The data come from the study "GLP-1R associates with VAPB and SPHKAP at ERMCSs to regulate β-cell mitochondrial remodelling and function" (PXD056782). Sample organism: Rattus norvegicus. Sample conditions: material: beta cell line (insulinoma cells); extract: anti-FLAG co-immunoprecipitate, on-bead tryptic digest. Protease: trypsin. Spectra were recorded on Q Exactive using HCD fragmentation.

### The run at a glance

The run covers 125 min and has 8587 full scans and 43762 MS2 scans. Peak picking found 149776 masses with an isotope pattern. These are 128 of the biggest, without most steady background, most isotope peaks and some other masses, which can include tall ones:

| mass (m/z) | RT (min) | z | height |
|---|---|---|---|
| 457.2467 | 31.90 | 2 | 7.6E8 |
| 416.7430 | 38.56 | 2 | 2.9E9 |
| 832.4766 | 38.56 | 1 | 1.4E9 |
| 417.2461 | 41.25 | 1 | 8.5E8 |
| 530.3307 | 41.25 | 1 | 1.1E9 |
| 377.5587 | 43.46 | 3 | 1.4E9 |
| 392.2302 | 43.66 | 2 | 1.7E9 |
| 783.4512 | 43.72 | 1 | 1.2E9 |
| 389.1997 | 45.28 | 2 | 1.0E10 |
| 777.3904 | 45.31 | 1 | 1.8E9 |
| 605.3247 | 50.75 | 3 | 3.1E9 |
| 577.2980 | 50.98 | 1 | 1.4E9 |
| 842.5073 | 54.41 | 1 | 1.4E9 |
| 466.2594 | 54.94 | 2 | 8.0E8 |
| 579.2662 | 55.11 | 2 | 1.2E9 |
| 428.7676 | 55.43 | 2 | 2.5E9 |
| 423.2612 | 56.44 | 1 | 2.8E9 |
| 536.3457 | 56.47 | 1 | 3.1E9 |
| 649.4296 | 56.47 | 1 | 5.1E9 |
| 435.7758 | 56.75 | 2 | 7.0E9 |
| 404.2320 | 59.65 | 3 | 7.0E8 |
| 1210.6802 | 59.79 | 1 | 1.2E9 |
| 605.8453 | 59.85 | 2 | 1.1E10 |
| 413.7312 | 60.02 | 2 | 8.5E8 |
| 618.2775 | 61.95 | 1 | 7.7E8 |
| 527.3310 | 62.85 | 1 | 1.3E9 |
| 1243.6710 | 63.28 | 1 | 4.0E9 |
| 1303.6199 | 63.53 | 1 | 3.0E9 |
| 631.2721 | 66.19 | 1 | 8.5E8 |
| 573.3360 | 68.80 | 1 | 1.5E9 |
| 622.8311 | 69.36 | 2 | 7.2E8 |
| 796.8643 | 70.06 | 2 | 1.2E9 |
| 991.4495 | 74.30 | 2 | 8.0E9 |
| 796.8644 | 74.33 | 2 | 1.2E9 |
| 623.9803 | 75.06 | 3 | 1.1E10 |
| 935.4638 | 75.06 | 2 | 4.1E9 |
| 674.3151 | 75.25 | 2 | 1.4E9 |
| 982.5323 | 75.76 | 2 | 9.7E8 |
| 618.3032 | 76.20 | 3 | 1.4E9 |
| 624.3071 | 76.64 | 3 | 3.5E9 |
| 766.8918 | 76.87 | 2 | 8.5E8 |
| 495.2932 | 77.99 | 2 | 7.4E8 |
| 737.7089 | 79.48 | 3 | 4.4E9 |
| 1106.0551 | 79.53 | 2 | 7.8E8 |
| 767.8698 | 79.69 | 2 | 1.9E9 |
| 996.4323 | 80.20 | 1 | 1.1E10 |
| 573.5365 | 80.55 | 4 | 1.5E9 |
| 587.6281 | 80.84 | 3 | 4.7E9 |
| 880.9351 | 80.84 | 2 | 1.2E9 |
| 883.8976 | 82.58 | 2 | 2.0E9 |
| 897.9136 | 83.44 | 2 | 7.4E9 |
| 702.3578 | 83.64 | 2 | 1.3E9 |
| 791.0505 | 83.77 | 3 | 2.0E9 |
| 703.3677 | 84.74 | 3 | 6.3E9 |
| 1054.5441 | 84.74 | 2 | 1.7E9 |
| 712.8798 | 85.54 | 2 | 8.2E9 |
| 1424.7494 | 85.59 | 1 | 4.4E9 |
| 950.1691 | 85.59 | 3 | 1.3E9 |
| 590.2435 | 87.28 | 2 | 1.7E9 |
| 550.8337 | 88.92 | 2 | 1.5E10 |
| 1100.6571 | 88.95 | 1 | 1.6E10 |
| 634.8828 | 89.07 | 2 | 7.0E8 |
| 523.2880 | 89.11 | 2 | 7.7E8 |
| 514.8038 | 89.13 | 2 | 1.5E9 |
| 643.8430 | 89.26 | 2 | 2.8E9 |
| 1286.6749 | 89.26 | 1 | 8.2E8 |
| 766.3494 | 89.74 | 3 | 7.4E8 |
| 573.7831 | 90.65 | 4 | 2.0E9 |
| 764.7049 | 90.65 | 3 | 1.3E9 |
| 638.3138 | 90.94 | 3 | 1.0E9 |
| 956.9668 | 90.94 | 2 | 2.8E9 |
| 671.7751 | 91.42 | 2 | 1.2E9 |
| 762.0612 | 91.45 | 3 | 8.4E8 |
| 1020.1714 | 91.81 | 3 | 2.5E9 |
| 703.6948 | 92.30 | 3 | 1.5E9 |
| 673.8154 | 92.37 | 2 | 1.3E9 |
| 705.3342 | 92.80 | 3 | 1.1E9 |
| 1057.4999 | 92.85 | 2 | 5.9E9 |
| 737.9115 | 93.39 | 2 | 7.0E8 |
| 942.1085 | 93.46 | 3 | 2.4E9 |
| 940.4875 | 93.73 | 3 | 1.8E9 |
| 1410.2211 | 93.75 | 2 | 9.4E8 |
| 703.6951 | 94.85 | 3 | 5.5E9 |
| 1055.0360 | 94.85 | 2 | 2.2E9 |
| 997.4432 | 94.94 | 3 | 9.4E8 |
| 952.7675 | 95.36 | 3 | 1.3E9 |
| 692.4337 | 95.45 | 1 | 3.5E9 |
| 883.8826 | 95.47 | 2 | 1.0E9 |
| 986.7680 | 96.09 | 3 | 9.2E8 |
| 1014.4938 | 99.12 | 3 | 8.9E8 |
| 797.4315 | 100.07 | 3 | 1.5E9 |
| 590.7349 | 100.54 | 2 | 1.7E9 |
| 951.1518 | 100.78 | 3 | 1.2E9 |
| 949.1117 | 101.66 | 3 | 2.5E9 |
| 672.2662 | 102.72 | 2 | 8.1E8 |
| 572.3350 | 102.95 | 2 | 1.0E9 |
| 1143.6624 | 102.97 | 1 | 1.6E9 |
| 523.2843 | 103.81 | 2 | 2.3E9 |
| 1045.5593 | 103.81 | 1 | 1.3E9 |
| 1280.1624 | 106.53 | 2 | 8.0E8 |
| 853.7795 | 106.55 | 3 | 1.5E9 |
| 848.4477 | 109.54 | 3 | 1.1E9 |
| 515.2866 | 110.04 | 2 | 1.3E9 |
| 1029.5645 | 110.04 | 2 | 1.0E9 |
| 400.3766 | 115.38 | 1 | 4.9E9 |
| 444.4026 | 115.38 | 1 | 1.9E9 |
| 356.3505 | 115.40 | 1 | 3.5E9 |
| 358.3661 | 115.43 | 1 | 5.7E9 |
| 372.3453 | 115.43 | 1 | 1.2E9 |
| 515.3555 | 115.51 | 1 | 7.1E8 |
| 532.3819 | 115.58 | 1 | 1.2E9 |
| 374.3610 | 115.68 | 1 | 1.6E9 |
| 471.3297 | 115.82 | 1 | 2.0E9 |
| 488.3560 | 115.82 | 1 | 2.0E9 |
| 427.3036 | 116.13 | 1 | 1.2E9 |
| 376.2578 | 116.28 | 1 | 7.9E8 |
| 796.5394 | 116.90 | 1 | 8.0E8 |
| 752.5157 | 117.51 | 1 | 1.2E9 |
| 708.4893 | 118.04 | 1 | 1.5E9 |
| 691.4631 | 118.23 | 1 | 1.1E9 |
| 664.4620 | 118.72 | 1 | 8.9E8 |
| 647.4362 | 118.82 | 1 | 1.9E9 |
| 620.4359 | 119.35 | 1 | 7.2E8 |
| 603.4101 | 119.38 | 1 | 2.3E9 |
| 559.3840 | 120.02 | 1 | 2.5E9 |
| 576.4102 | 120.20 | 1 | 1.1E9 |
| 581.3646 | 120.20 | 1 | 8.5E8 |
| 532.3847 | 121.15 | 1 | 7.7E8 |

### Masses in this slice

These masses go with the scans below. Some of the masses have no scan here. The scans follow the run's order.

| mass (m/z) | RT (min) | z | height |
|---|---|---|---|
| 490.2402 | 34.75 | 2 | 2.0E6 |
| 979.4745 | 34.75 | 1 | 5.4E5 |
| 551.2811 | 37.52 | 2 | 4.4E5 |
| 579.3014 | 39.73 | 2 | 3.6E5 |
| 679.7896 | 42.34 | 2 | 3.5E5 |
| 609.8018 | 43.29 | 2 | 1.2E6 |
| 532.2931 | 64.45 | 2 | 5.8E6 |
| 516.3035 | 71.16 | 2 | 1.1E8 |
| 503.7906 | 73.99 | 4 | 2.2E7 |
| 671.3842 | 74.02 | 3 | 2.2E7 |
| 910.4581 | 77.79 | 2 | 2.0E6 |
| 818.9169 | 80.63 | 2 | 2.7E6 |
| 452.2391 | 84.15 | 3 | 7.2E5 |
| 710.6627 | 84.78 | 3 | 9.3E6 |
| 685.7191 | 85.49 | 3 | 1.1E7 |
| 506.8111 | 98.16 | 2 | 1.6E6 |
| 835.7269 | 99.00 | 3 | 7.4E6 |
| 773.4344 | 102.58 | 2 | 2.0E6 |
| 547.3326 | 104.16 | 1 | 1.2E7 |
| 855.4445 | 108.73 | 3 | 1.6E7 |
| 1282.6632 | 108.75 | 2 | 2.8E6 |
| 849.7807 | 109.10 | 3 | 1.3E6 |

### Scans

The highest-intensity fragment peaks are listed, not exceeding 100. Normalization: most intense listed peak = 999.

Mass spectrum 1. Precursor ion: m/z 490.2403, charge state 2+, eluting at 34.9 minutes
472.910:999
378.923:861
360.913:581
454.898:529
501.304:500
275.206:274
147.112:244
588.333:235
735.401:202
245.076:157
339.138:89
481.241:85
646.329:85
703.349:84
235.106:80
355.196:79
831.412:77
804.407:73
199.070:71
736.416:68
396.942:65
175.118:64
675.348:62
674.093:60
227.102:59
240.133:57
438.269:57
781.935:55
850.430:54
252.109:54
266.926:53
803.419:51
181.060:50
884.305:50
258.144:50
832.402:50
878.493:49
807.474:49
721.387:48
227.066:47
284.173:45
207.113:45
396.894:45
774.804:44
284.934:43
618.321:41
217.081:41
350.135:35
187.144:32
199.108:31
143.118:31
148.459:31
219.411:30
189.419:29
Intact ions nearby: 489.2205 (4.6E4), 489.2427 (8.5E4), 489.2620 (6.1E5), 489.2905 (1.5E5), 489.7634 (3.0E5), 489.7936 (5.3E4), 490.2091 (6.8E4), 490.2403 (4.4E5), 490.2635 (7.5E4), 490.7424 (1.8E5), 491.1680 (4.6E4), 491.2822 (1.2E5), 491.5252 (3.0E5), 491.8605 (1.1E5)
Assignments: y1 +K = 147.112; y2 +K = 275.206; y4 +PE = 501.304; y5 +S = 588.333; y6 +F = 735.401; y7 +D = 850.430; b2 +ED = 245.076; b2-H2O = 227.066; a2 = 217.081; internal DFS = 350.135; internal PEK = 355.196
Top hit: EDFSPEKK
How sure: 99%

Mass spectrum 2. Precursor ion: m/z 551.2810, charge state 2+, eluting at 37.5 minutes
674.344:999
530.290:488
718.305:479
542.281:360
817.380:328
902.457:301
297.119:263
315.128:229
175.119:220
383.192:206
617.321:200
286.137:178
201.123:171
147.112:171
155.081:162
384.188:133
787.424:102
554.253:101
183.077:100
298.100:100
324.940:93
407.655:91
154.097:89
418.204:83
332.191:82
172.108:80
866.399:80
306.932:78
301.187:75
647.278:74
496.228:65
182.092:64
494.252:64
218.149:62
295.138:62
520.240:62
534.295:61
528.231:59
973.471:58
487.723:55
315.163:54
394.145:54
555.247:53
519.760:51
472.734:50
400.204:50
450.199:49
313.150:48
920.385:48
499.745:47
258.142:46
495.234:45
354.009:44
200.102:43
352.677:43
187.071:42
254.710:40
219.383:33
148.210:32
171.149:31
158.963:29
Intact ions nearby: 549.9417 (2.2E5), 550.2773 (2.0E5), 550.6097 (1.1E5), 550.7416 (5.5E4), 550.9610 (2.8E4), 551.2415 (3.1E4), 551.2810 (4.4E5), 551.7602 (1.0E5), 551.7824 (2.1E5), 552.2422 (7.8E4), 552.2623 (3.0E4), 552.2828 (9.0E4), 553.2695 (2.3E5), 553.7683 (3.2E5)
Assignments: y1 +K = 147.112; y2 +A = 218.149; y3 +N = 332.191; y5 +PT = 530.290; y6 +S = 617.321; y7 +G = 674.344; y8 +I = 787.424; y9 +D = 902.457; b2 +QA = 200.102; b3 +D = 315.128; y2-NH3 = 201.123; y3-NH3 = 315.163; b2-H2O = 182.092; b2-NH3 = 183.077; b3-H2O = 297.119; b3-NH3 = 298.100; b6-H2O = 554.253; b9-H2O = 866.399; a2 = 172.108; internal AD = 187.071; internal IGS = 258.142; internal DIG = 286.137; internal PTN-H2O = 295.138; internal PTN = 313.150; internal PTNA = 384.188
Top hit: QADIGSPTNAK
How sure: 99%

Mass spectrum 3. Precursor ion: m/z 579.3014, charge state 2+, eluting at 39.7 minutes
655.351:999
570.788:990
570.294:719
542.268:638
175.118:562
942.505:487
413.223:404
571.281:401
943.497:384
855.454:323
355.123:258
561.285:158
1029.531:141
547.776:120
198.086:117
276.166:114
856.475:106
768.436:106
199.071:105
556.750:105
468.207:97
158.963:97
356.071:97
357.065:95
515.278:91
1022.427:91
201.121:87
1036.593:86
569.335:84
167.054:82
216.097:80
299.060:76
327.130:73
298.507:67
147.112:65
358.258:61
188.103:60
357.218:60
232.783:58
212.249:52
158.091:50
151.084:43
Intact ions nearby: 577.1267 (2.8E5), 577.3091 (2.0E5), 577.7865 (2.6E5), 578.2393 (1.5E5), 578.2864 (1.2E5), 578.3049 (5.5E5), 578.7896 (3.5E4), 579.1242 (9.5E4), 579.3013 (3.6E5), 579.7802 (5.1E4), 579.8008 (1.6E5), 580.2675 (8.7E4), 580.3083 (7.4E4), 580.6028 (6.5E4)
Assignments: y1 +R = 175.118; y2 +T = 276.166; y3 +H = 413.223; y4 +E = 542.268; y5 +L = 655.351; y6 +L = 768.436; y8 +SS = 942.505; y9 +S = 1029.531; b2 +QS = 216.097; y1-NH3 = 158.091; b2-H2O = 198.086; b2-NH3 = 199.071; a2 = 188.103; precursor-H2O++ = 570.294; precursor-NH3++ = 570.788; internal SL = 201.121
Top hit: QSSSLLEHTR
How sure: 99%

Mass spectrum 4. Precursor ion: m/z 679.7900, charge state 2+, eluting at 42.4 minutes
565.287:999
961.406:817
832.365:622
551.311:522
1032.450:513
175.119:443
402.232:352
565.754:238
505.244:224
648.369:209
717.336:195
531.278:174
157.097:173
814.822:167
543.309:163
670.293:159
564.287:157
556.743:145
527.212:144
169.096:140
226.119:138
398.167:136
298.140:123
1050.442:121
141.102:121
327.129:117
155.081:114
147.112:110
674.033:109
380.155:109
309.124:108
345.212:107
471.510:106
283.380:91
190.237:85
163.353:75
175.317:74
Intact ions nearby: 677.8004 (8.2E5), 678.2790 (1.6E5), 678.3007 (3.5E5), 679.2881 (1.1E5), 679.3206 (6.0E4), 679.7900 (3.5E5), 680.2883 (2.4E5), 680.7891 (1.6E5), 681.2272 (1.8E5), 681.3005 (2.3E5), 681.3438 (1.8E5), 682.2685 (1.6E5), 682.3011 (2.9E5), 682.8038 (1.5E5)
Assignments: y1 +K = 147.112; y3 +PT = 345.212; y4 +G = 402.232; y5 +E = 531.278; y7 +AD = 717.336; y8 +D = 832.365; y9 +E = 961.406; y10 +A = 1032.450; b4 = 327.129; b5 +A = 398.167; b6 +E = 527.212; y11-NH3++ = 556.743; b5-H2O = 380.155; internal PA-CO = 141.102; internal GP = 155.081; internal PA = 169.096; internal GPA = 226.119; internal PAE = 298.140
Top hit: N[+0.9840]GGPAEDADEGPTK
How sure: 98%

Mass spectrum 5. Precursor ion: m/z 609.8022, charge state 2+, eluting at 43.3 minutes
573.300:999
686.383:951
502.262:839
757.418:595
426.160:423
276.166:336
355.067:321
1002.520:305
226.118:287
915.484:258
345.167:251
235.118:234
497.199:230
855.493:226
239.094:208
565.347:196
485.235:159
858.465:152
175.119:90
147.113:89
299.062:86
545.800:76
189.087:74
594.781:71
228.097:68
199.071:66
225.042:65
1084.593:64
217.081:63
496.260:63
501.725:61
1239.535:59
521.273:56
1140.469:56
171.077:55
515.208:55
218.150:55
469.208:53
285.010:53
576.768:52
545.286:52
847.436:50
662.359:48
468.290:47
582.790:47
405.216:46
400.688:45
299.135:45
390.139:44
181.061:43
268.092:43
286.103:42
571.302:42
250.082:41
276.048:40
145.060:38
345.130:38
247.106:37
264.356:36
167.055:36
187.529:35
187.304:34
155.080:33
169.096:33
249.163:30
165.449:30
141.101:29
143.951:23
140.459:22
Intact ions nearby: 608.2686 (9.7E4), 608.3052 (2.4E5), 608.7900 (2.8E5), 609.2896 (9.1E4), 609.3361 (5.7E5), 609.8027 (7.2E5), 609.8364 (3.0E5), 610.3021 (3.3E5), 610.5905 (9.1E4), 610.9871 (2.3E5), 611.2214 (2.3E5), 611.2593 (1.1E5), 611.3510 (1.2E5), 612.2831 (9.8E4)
Assignments: y1 +R = 175.119; y2 +T = 276.166; y4 +PE = 502.262; y5 +A = 573.300; y6 +L = 686.383; y7 +A = 757.418; y8 +T = 858.465; y9 +G = 915.484; y10 +S = 1002.520; y11++ +S = 545.286; b2 +ES = 217.081; y4-NH3 = 485.235; b2-H2O = 199.071; b3-H2O = 286.103; b6-H2O = 515.208; a2 = 189.087; internal AP-CO = 141.101; internal SG = 145.060; internal AP = 169.096
Top hit: ESSGTALAPETR
How sure: 99%

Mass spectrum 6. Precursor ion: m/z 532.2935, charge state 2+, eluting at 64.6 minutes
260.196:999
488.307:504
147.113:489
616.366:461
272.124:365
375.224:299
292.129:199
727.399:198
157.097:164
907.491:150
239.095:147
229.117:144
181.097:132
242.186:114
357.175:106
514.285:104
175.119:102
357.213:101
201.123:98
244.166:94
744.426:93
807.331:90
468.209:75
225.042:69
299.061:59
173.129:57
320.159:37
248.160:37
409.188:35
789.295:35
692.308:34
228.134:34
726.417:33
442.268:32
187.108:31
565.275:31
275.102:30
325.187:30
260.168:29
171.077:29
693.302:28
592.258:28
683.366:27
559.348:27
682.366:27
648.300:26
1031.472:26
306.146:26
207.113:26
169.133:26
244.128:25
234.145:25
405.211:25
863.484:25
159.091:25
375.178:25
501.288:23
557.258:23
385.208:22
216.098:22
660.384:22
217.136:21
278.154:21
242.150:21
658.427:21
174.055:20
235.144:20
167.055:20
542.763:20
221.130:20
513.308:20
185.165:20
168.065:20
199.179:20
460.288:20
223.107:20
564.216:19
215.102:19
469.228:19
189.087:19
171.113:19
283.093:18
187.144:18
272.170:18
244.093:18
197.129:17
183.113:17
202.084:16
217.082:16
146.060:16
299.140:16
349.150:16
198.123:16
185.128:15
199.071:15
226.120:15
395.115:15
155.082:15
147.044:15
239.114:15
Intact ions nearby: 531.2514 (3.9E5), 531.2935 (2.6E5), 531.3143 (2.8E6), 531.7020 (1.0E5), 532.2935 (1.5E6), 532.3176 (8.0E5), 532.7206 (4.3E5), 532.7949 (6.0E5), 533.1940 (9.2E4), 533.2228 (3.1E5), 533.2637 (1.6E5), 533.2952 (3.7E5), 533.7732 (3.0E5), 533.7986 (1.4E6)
Assignments: y1 +K = 147.113; y2 +L = 260.196; y3 +D = 375.224; y4 +L = 488.307; y5 +A = 559.348; y6 +G = 616.366; y7 +Q = 744.426; y8 +Y = 907.491; b2 +GV = 157.097; b3 +Y = 320.159; y2-H2O = 242.186; y3-H2O = 357.213; y7-H2O = 726.417; y7-NH3 = 727.399; internal AL = 185.128; internal LD-CO = 201.123; internal LD = 229.117; internal GAL = 242.150; internal YQ = 292.129; internal YQG = 349.150; internal GALD = 357.175
Top hit: GVYQGALDLK
How sure: 99%

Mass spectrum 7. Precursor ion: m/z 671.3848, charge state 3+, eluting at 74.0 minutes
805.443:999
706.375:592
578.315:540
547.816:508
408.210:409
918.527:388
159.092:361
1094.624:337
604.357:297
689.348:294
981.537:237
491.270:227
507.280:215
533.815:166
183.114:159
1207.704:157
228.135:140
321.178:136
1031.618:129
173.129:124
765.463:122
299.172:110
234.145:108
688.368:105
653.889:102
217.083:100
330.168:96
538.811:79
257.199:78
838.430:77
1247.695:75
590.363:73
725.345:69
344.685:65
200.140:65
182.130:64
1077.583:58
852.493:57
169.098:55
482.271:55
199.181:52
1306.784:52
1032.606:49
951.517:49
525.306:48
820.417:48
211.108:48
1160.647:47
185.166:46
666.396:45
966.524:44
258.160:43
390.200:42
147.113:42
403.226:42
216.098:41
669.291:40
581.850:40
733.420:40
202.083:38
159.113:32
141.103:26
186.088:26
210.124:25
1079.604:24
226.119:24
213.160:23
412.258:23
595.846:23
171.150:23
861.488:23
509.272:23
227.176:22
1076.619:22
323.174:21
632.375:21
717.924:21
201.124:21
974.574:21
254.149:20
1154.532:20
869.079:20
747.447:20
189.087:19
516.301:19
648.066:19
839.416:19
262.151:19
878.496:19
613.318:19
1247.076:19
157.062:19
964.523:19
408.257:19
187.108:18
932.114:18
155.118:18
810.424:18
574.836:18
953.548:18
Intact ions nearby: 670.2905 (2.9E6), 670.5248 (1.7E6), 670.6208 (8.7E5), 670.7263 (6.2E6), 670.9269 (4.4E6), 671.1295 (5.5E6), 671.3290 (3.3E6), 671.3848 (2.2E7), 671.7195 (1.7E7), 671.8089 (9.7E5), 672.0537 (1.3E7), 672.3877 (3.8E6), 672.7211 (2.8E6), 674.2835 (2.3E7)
Assignments: y1 +K = 147.113; y2 +S = 234.145; y3 +S = 321.178; y4 +S = 408.210; y5 +V = 507.280; y6 +A = 578.315; y7 +Q = 706.375; y8 +V = 805.443; y8++ = 403.226; y9 +I = 918.527; y10 +L = 1031.618; y11 +E = 1160.647; y12 +S = 1247.695; b2 +KK = 257.199; b7 = 666.396; b8 +V = 765.463; b9 +S = 852.493; b10 +E = 981.537; b10++ = 491.270; b11 +L = 1094.624; b11++ = 547.816; b12 +I = 1207.704; b12++ = 604.357; b13 +V = 1306.784; b13++ = 653.889; b14++ +Q = 717.924; y4-H2O = 390.200; y7-H2O = 688.368; y7-NH3 = 689.348; y7-H2O++ = 344.685; b4-NH3 = 408.257; b8-H2O = 747.447; b10-H2O++ = 482.271; b11-H2O = 1076.619; b11-H2O++ = 538.811; b12-NH3++ = 595.846; a10 = 953.548; internal PA-CO = 141.103; internal SV-CO = 159.113; internal PA = 169.098; internal IV-CO = 185.166; internal SV = 187.108; internal SE-CO = 189.087; internal LI-CO = 199.181; internal VQ-CO = 200.140; internal IV = 213.160; internal SE = 217.083; internal PAG = 226.119; internal LI = 227.176; internal VQ = 228.135; internal VQA = 299.172; internal PAGP = 323.174; internal SEL = 330.168; internal IVQA = 412.258; internal PAGPSV = 509.272; internal PSVSEL = 613.318
Top hit: KKPAGPSVSELIVQAVSSSK
How sure: 99%

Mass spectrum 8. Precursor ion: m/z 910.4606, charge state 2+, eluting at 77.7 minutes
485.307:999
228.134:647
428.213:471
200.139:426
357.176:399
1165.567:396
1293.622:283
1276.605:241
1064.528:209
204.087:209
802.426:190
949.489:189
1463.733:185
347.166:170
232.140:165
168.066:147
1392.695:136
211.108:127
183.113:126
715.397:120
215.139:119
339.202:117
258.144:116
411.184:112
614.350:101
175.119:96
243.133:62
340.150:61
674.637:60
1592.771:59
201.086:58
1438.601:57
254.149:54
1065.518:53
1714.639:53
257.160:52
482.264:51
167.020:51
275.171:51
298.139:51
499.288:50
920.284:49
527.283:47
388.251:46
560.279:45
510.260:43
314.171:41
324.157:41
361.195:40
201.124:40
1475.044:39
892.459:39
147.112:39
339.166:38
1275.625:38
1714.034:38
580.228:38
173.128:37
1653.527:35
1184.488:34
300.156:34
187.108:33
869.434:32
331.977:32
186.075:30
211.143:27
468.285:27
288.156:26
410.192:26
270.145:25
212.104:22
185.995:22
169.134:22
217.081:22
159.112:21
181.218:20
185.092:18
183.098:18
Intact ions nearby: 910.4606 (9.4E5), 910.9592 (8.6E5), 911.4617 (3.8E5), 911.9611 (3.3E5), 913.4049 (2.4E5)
Assignments: y1 +K = 147.112; y2 +Q = 275.171; y3 +L = 388.251; y4 +P = 485.307; y5 +E = 614.350; y6 +T = 715.397; y7 +S = 802.426; y8 +F = 949.489; y9 +D = 1064.528; y10 +T = 1165.567; y11 +Q = 1293.622; y12 +V = 1392.695; y13 +A = 1463.733; y14 +E = 1592.771; b2 +NL = 228.134; b3 +E = 357.176; b4 +A = 428.213; b5 +V = 527.283; y2-H2O = 257.160; y2-NH3 = 258.144; y4-NH3 = 468.285; y11-H2O = 1275.625; y11-NH3 = 1276.605; b2-NH3 = 211.108; b3-H2O = 339.166; b3-NH3 = 340.150; b4-NH3 = 411.184; b5-NH3 = 510.260; a2 = 200.139; a5 = 499.288; internal EA = 201.086; internal PL = 211.143; internal LE-CO = 215.139; internal TD = 217.081; internal LE = 243.133; internal EAV = 300.156; internal LEA = 314.171; internal PLQ = 339.202
Top hit: NLEAVQTDFSTEPLQK
How sure: 99%

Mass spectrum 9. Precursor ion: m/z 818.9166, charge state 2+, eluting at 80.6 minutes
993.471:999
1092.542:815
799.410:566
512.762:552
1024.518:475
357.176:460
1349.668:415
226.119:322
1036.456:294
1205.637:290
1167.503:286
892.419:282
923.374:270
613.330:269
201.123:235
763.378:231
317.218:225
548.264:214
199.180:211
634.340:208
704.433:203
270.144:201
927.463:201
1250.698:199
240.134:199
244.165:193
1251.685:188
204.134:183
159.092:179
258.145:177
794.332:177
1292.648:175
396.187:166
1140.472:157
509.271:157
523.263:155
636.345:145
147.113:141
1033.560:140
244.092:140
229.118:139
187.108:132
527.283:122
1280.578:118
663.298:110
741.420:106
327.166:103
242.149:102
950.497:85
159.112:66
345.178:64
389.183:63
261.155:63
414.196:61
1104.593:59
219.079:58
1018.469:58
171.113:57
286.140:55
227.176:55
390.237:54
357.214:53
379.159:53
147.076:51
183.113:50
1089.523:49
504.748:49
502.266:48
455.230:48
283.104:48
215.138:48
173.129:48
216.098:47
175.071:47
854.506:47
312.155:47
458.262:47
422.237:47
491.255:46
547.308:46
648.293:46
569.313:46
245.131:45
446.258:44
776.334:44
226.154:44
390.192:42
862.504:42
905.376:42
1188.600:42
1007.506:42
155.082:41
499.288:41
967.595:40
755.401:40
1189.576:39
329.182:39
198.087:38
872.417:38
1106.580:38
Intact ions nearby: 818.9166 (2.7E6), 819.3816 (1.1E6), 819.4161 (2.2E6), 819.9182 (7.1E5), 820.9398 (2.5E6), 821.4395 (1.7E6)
Assignments: y1 +K = 147.113; y2 +G = 204.134; y3 +L = 317.218; y4 +E = 446.258; y5 +T = 547.308; y6 +S = 634.340; y7 +E = 763.378; y8 +E = 892.419; y9 +T = 993.471; y10 +V = 1092.542; y12 +SL = 1292.648; y13 +G = 1349.668; b2 +SS = 175.071; b4 +IG = 345.178; y2-NH3 = 187.108; y11-NH3 = 1188.600; b3-H2O = 270.144; b4-H2O = 327.166; b5-H2O = 414.196; b6-H2O = 527.283; a2 = 147.076; internal SIG-H2O = 240.134; internal SIG = 258.145; internal GSLV = 357.214
Top hit: SSIGSLVTEESTELGK
How sure: 99%

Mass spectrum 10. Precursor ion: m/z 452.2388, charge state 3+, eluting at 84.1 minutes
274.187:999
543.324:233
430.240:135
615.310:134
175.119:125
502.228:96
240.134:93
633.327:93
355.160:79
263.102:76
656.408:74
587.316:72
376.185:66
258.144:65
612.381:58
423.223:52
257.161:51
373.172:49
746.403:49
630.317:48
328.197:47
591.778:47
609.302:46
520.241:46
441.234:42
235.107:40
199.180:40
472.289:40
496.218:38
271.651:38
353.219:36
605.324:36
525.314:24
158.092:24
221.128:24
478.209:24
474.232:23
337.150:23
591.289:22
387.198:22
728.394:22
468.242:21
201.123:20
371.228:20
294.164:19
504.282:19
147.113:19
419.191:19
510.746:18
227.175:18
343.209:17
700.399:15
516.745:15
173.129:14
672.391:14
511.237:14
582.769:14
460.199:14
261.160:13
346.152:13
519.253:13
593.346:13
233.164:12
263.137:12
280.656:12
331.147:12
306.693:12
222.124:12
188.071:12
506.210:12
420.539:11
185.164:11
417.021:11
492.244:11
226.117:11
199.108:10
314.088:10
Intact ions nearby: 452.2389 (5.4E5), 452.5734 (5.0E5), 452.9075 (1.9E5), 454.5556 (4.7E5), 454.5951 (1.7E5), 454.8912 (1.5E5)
Assignments: y1 +R = 175.119; y2 +V = 274.187; y4 +SC[+31.9898] = 496.218; y5 +L = 609.302; b2 +EK = 258.144; b3 +D = 373.172; b4 +F = 520.241; b5 +I = 633.327; b6 +I = 746.403; y1-NH3 = 158.092; y2-NH3 = 257.161; y4-H2O = 478.209; y5-H2O = 591.289; b2-H2O = 240.134; b3-H2O = 355.160; b4-H2O = 502.228; b5-H2O = 615.310; b6-H2O = 728.394; a4 = 492.244; internal LS-CO = 173.129; internal II-CO = 199.180; internal LS = 201.123; internal II = 227.175; internal FI-CO = 233.164; internal DF-CO = 235.107; internal FI = 261.160; internal DF = 263.102; internal DFI = 376.185; internal KDFI = 504.282
Top hit: EKDFIILSC[+31.9898]VR
How sure: 90%

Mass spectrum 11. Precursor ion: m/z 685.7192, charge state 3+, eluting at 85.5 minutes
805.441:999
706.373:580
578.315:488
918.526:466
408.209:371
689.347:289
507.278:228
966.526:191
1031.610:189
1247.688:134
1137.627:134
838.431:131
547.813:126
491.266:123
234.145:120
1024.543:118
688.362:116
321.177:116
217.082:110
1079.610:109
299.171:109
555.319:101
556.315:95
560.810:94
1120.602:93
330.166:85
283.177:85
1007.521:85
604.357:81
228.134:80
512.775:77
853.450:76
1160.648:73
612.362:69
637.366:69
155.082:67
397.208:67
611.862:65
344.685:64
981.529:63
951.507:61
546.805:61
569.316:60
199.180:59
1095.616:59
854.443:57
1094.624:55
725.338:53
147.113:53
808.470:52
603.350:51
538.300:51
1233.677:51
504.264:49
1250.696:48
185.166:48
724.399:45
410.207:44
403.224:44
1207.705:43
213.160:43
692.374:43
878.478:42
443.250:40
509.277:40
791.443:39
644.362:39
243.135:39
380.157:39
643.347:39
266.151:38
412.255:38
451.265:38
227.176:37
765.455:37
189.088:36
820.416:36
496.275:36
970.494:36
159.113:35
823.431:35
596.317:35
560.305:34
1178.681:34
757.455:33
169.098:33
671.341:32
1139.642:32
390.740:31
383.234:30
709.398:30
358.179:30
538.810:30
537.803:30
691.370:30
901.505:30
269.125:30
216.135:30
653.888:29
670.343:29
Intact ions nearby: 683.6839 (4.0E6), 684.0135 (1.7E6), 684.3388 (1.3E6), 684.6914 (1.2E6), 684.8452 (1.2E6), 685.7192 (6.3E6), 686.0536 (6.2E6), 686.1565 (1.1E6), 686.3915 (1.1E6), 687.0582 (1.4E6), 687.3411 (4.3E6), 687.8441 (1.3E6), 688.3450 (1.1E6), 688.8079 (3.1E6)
Against scan 7, the neutral mass is about 43.00 Da heavier. The peaks in common include that scan's y6, y7, y8, y8++, y9, y10, y11 and y12. Moved by the same mass, divided by the ion's charge: scan 7's b7 to 709.398, b8 to 808.470, b10 to 1024.543, b10++ to 512.775, b11 to 1137.627.
Assignments: y1 +K = 147.113; y2 +S = 234.145; y3 +S = 321.177; y4 +S = 408.209; y5 +V = 507.278; y6 +A = 578.315; y7 +Q = 706.373; y8 +V = 805.441; y8++ = 403.224; y9 +I = 918.526; y10 +L = 1031.610; y11 +E = 1160.648; y12 +S = 1247.688; y18++ = 878.478; b7 = 709.398; b8 +V = 808.470; b10 +SE = 1024.543; b10++ = 512.775; b11 +L = 1137.627; b11++ = 569.316; y2-H2O = 216.135; y6-H2O = 560.305; y7-H2O = 688.362; y7-NH3 = 689.347; y7-H2O++ = 344.685; y9-NH3 = 901.505; b2-NH3 = 283.177; b4-NH3 = 451.265; b6-H2O = 604.357; b7-NH3 = 692.374; b8-NH3 = 791.443; b10-NH3 = 1007.521; b10-NH3++ = 504.264; b11-NH3 = 1120.602; b12-NH3 = 1233.677; internal GP = 155.082; internal PA = 169.098; internal IV-CO = 185.166; internal SE-CO = 189.088; internal LI-CO = 199.180; internal IV = 213.160; internal SE = 217.082; internal LI = 227.176; internal VQ = 228.134; internal EL = 243.135; internal VQA = 299.171; internal SEL = 330.166; internal IVQA = 412.255; internal SELI = 443.250
Top hit: [+43.0058]-KKPAGPSVSELIVQAVSSSK
How sure: 80%
Runners-up: KK[+43.0058]PAGPSVSELIVQAVSSSK, 5%
Localization is not certain.

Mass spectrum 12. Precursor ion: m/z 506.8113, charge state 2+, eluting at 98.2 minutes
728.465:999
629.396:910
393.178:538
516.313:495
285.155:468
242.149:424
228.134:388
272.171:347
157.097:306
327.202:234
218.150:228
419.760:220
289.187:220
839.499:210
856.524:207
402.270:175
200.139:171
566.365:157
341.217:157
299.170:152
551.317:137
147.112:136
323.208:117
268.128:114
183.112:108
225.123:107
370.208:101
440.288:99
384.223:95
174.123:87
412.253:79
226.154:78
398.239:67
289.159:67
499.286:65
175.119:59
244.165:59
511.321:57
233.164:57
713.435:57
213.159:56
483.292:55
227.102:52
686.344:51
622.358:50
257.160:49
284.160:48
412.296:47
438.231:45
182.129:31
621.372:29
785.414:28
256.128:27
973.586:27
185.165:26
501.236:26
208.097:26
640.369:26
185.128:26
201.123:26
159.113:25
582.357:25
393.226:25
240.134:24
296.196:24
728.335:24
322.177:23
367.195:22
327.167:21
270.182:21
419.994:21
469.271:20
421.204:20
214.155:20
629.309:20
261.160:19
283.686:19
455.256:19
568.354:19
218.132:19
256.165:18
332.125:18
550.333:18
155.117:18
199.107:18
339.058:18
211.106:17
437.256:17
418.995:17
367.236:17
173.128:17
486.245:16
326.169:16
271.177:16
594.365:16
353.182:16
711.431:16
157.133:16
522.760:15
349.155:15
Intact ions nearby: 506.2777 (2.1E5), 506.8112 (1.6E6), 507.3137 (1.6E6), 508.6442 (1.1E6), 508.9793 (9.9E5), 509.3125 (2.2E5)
Assignments: y1 +K = 147.112; y2 +A = 218.150; y3 +A = 289.187; y4 +L = 402.270; y5 +N = 516.313; y6 +I = 629.396; y7 +V = 728.465; y8 +Q = 856.524; b1 +[+43.0058]-L = 157.097; b2 +Q = 285.155; b3 +V = 384.223; y2-H2O = 200.139; y2-NH3 = 201.123; y3-H2O = 271.177; y5-NH3 = 499.286; y7-NH3 = 711.431; y8-NH3 = 839.499; b2-NH3 = 268.128; b3-NH3 = 367.195; a2 = 257.160; internal LA-CO = 157.133; internal LA = 185.128; internal VI-CO = 185.165; internal VI = 213.159; internal QV = 228.134; internal LAA = 256.165; internal NLA = 299.170; internal VIN = 327.202; internal QVI = 341.217; internal NLAA = 370.208; internal INLA = 412.253; internal VINL = 440.288
Top hit: [+43.0058]-LQVINLAAK
How sure: 85%
Runners-up: another sequence or form, 15%

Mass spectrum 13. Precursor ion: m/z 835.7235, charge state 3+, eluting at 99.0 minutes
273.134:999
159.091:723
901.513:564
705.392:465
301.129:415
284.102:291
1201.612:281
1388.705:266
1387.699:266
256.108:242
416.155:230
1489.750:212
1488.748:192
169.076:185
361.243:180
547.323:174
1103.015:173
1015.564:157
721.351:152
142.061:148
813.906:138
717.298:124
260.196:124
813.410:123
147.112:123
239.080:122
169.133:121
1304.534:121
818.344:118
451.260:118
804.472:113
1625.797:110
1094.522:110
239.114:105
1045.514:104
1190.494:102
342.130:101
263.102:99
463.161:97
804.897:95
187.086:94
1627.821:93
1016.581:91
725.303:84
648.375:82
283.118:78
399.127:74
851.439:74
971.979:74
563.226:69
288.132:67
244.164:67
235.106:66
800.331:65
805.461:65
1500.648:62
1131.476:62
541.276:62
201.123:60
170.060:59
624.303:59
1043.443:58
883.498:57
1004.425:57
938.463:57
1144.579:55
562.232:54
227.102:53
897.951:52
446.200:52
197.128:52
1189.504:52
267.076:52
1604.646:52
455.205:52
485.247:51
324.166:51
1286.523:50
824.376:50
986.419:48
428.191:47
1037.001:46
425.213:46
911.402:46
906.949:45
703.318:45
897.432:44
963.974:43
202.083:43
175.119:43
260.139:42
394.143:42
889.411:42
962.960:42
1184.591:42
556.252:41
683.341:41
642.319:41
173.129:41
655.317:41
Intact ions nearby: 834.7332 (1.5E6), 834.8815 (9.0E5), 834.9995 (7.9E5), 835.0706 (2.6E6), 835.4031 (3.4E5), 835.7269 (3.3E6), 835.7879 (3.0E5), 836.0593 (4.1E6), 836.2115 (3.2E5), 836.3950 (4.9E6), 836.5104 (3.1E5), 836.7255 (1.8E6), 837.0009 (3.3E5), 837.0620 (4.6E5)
Assignments: y1 +K = 147.112; y2 +L = 260.196; y3 +T = 361.243; y4 +W = 547.323; y5 +T = 648.375; y6 +G = 705.392; y7 +V = 804.472; y8 +P = 901.513; y8++ = 451.260; y9 +N = 1015.564; y10 +E = 1144.579; y11 +G = 1201.612; y12 +W = 1387.699; y13 +T = 1488.748; y14 +H = 1625.797; y14++ = 813.410; y17++ +MSV = 971.979; y18++ +F = 1045.514; y19++ +D = 1103.015; b2 +NW = 301.129; b3 +D = 416.155; b4 +F = 563.226; b10 = 1304.534; b13 +GEN = 1604.646; y8-H2O = 883.498; y11-NH3 = 1184.591; y14-NH3++ = 804.897; y16-NH3++ = 897.951; y17-H2O++ = 962.960; y18-NH3++ = 1037.001; y19-NH3++ = 1094.522; b2-H2O = 283.118; b2-NH3 = 284.102; b3-NH3 = 399.127; b10-H2O = 1286.523; a2 = 273.134; internal PV-CO = 169.133; internal PV = 197.128; internal DF-CO = 235.106; internal HT = 239.114; internal TW-CO = 260.139; internal DF = 263.102; internal TW = 288.132; internal SVH = 324.166; internal DFM = 394.143; internal SVHT = 425.213; internal GTWT = 446.200; internal MSVH = 455.205; internal PVGTW = 541.276; internal PVGTWT = 642.319; Imm-W = 159.091; y14++ isotope = 813.906; y12 isotope = 1388.705; y13 isotope = 1489.750
Top hit: NWDFMSVHTWGENPVGTWTLK
How sure: 99%

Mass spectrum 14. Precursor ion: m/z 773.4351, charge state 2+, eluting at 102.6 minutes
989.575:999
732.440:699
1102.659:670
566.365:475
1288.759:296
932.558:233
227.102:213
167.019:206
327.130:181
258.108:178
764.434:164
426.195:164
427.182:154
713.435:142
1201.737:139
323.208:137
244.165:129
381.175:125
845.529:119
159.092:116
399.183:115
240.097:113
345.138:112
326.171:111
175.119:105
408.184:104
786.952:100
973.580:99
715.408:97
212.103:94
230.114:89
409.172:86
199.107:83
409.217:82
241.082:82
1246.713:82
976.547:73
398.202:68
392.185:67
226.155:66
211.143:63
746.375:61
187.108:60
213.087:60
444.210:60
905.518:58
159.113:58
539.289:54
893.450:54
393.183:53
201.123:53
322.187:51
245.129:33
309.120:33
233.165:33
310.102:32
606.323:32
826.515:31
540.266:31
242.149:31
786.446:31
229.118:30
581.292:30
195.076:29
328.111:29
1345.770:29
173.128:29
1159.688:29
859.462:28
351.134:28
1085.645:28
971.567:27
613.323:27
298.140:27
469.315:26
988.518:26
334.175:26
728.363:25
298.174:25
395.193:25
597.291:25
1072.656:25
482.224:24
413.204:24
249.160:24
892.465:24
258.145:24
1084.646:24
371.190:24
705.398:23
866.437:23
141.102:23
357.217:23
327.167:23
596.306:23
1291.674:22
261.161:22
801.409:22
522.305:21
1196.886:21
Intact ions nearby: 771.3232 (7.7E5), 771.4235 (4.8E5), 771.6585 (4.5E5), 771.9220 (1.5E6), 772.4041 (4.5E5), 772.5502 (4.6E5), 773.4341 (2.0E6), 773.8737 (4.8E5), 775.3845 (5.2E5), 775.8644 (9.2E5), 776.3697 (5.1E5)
Assignments: y1 +R = 175.119; y2 +F = 322.187; y3 +S = 409.217; y4 +L = 522.305; y6 +PL = 732.440; y7 +I = 845.529; y8 +S = 932.558; y9 +G = 989.575; y10 +L = 1102.659; y11 +V = 1201.737; y12 +S = 1288.759; b2 +QE = 258.108; b3 +S = 345.138; b4 +V = 444.210; y6-NH3 = 715.408; y9-H2O = 971.567; y10-H2O = 1084.646; y10-NH3 = 1085.645; b2-H2O = 240.097; b2-NH3 = 241.082; b3-H2O = 327.130; b3-NH3 = 328.111; b4-H2O = 426.195; b4-NH3 = 427.182; b5-H2O = 539.289; b5-NH3 = 540.266; b6-H2O = 596.306; b6-NH3 = 597.291; a2 = 230.114; precursor-H2O++ = 764.434; internal SV-CO = 159.113; internal SI-CO = 173.128; internal SV = 187.108; internal SI = 201.123; internal IP = 211.143; internal LGS = 258.145; internal SIP = 298.174
Top hit: QESVLGSIPLLSFR
How sure: 99%

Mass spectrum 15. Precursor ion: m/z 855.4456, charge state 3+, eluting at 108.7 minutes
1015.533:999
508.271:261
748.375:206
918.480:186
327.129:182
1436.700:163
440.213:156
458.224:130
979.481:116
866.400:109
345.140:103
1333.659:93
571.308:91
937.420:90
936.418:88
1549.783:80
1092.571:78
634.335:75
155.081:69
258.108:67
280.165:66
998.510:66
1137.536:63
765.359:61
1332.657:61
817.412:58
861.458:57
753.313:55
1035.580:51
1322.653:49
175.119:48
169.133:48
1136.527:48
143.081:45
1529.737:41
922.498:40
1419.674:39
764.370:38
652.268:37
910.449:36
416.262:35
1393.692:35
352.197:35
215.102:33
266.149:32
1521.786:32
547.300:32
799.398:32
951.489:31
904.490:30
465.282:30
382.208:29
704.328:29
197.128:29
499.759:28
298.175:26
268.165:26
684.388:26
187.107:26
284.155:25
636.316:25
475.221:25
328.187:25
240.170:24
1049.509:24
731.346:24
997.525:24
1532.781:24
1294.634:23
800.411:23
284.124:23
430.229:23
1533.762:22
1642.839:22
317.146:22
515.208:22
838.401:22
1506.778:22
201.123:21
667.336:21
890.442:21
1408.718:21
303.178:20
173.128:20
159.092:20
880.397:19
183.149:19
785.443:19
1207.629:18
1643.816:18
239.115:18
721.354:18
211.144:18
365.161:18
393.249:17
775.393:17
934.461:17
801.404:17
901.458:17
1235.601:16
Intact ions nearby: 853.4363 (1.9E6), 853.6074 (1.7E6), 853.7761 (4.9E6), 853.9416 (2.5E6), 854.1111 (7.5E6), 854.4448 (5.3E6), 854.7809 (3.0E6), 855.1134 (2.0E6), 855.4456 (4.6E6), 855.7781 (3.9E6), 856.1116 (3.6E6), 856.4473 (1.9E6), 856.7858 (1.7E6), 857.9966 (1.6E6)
Assignments: y1 +R = 175.119; y2 +Q = 303.178; y3 +L = 416.262; y4 +M = 547.300; y5 +S = 634.335; y6 +N = 748.375; y7 +I = 861.458; y8 +G = 918.480; y9 +P = 1015.533; y9++ = 508.271; y14 = 1529.737; y16++ +HI = 890.442; b1 +[+43.0058]-V = 143.081; b2 +D = 258.108; b3 +S = 345.140; b4 +I = 458.224; b5 +L = 571.308; b6 +L = 684.388; b7 +T = 785.443; b8 +H = 922.498; b9 +I = 1035.580; b11 +GD = 1207.629; b12 +D = 1322.653; b13 +N = 1436.700; b14 +L = 1549.783; b14++ = 775.393; y6-NH3 = 731.346; y8-NH3 = 901.458; y9-NH3 = 998.510; y9-NH3++ = 499.759; b3-H2O = 327.129; b4-H2O = 440.213; b8-H2O = 904.490; b13-NH3 = 1419.674; a3 = 317.146; a4 = 430.229; a14 = 1521.786; internal PG = 155.081; internal SI-CO = 173.128; internal LP-CO = 183.149; internal SI = 201.123; internal LP = 211.144; internal TH = 239.115; internal LPG = 268.165; internal LTH = 352.197; internal NLPG = 382.208; internal LLTH = 465.282
Top hit: [+43.0058]-VDSILLTHIGDDNLPGINSMLQR
How sure: 85%
Runners-up: another sequence or form, 15%

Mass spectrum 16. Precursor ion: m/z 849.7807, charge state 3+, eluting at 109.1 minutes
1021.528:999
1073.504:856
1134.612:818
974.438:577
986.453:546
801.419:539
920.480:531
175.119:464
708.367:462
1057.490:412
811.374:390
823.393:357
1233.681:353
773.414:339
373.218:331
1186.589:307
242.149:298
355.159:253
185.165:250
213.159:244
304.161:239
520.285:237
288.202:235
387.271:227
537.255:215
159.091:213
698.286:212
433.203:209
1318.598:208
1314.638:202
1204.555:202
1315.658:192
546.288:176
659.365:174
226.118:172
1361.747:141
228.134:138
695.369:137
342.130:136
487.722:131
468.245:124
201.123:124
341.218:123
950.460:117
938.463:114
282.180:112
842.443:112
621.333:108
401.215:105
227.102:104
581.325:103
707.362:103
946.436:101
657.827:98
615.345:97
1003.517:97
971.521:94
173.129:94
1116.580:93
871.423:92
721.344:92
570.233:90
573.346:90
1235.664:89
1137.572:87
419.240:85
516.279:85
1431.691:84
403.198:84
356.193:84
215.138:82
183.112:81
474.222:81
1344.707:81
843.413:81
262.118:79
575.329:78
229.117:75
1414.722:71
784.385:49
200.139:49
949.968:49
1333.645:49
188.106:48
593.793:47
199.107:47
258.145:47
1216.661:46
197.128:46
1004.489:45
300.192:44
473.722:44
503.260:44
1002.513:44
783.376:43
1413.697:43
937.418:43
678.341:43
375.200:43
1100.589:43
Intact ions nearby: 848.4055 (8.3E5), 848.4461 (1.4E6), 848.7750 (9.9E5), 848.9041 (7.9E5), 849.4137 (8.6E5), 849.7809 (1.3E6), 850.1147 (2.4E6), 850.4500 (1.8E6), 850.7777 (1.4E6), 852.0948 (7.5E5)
Assignments: y1 +R = 175.119; y2 +E = 304.161; y3 +E = 433.203; y4 +L = 546.288; y5 +L = 659.365; y6 +N = 773.414; y7 +F = 920.480; y8 +T = 1021.528; y9 +L = 1134.612; y10 +V = 1233.681; y11 +Q = 1361.747; b5 = 570.233; b6 +Q = 698.286; b7 +L = 811.374; b8 +Y = 974.438; b8++ = 487.722; b9 +V = 1073.504; b9++ = 537.255; b10 +L = 1186.589; b10++ = 593.793; b11 +Q = 1314.638; b11++ = 657.827; b12++ +V = 707.362; y8-H2O = 1003.517; y10-NH3 = 1216.661; y11-NH3 = 1344.707; a7 = 783.376; a8 = 946.436; internal VL-CO = 185.165; internal LT-H2O = 197.128; internal QV-CO = 200.139; internal VL = 213.159; internal LT = 215.138; internal QV = 228.134; internal QL = 242.149; internal FN = 262.118; internal VLQ = 341.218; internal FNL = 375.200
Top hit: TEMAHQLYVLQVLTFNLLEER
How sure: 99%

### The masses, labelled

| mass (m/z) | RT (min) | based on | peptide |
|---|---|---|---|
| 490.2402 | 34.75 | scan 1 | EDFSPEKK |
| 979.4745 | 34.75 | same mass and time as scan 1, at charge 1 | EDFSPEKK |
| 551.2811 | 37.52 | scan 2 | QADIGSPTNAK |
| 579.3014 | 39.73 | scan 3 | QSSSLLEHTR |
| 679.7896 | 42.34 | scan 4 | N[+0.9840]GGPAEDADEGPTK |
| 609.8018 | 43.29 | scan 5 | ESSGTALAPETR |
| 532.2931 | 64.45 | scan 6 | GVYQGALDLK |
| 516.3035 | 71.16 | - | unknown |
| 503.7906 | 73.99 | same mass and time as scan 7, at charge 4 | KKPAGPSVSELIVQAVSSSK |
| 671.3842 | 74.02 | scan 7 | KKPAGPSVSELIVQAVSSSK |
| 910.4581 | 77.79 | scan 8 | NLEAVQTDFSTEPLQK |
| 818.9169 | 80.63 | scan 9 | SSIGSLVTEESTELGK |
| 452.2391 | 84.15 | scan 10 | EKDFIILSC[+31.9898]VR |
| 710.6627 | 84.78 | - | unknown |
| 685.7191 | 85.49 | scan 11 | [+43.0058]-KKPAGPSVSELIVQAVSSSK (site uncertain) |
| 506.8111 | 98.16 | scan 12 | [+43.0058]-LQVINLAAK |
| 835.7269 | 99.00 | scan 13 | NWDFMSVHTWGENPVGTWTLK |
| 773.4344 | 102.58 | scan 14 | QESVLGSIPLLSFR |
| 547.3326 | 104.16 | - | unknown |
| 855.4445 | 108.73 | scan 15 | [+43.0058]-VDSILLTHIGDDNLPGINSMLQR |
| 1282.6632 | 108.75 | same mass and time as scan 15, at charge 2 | [+43.0058]-VDSILLTHIGDDNLPGINSMLQR |
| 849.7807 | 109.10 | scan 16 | TEMAHQLYVLQVLTFNLLEER |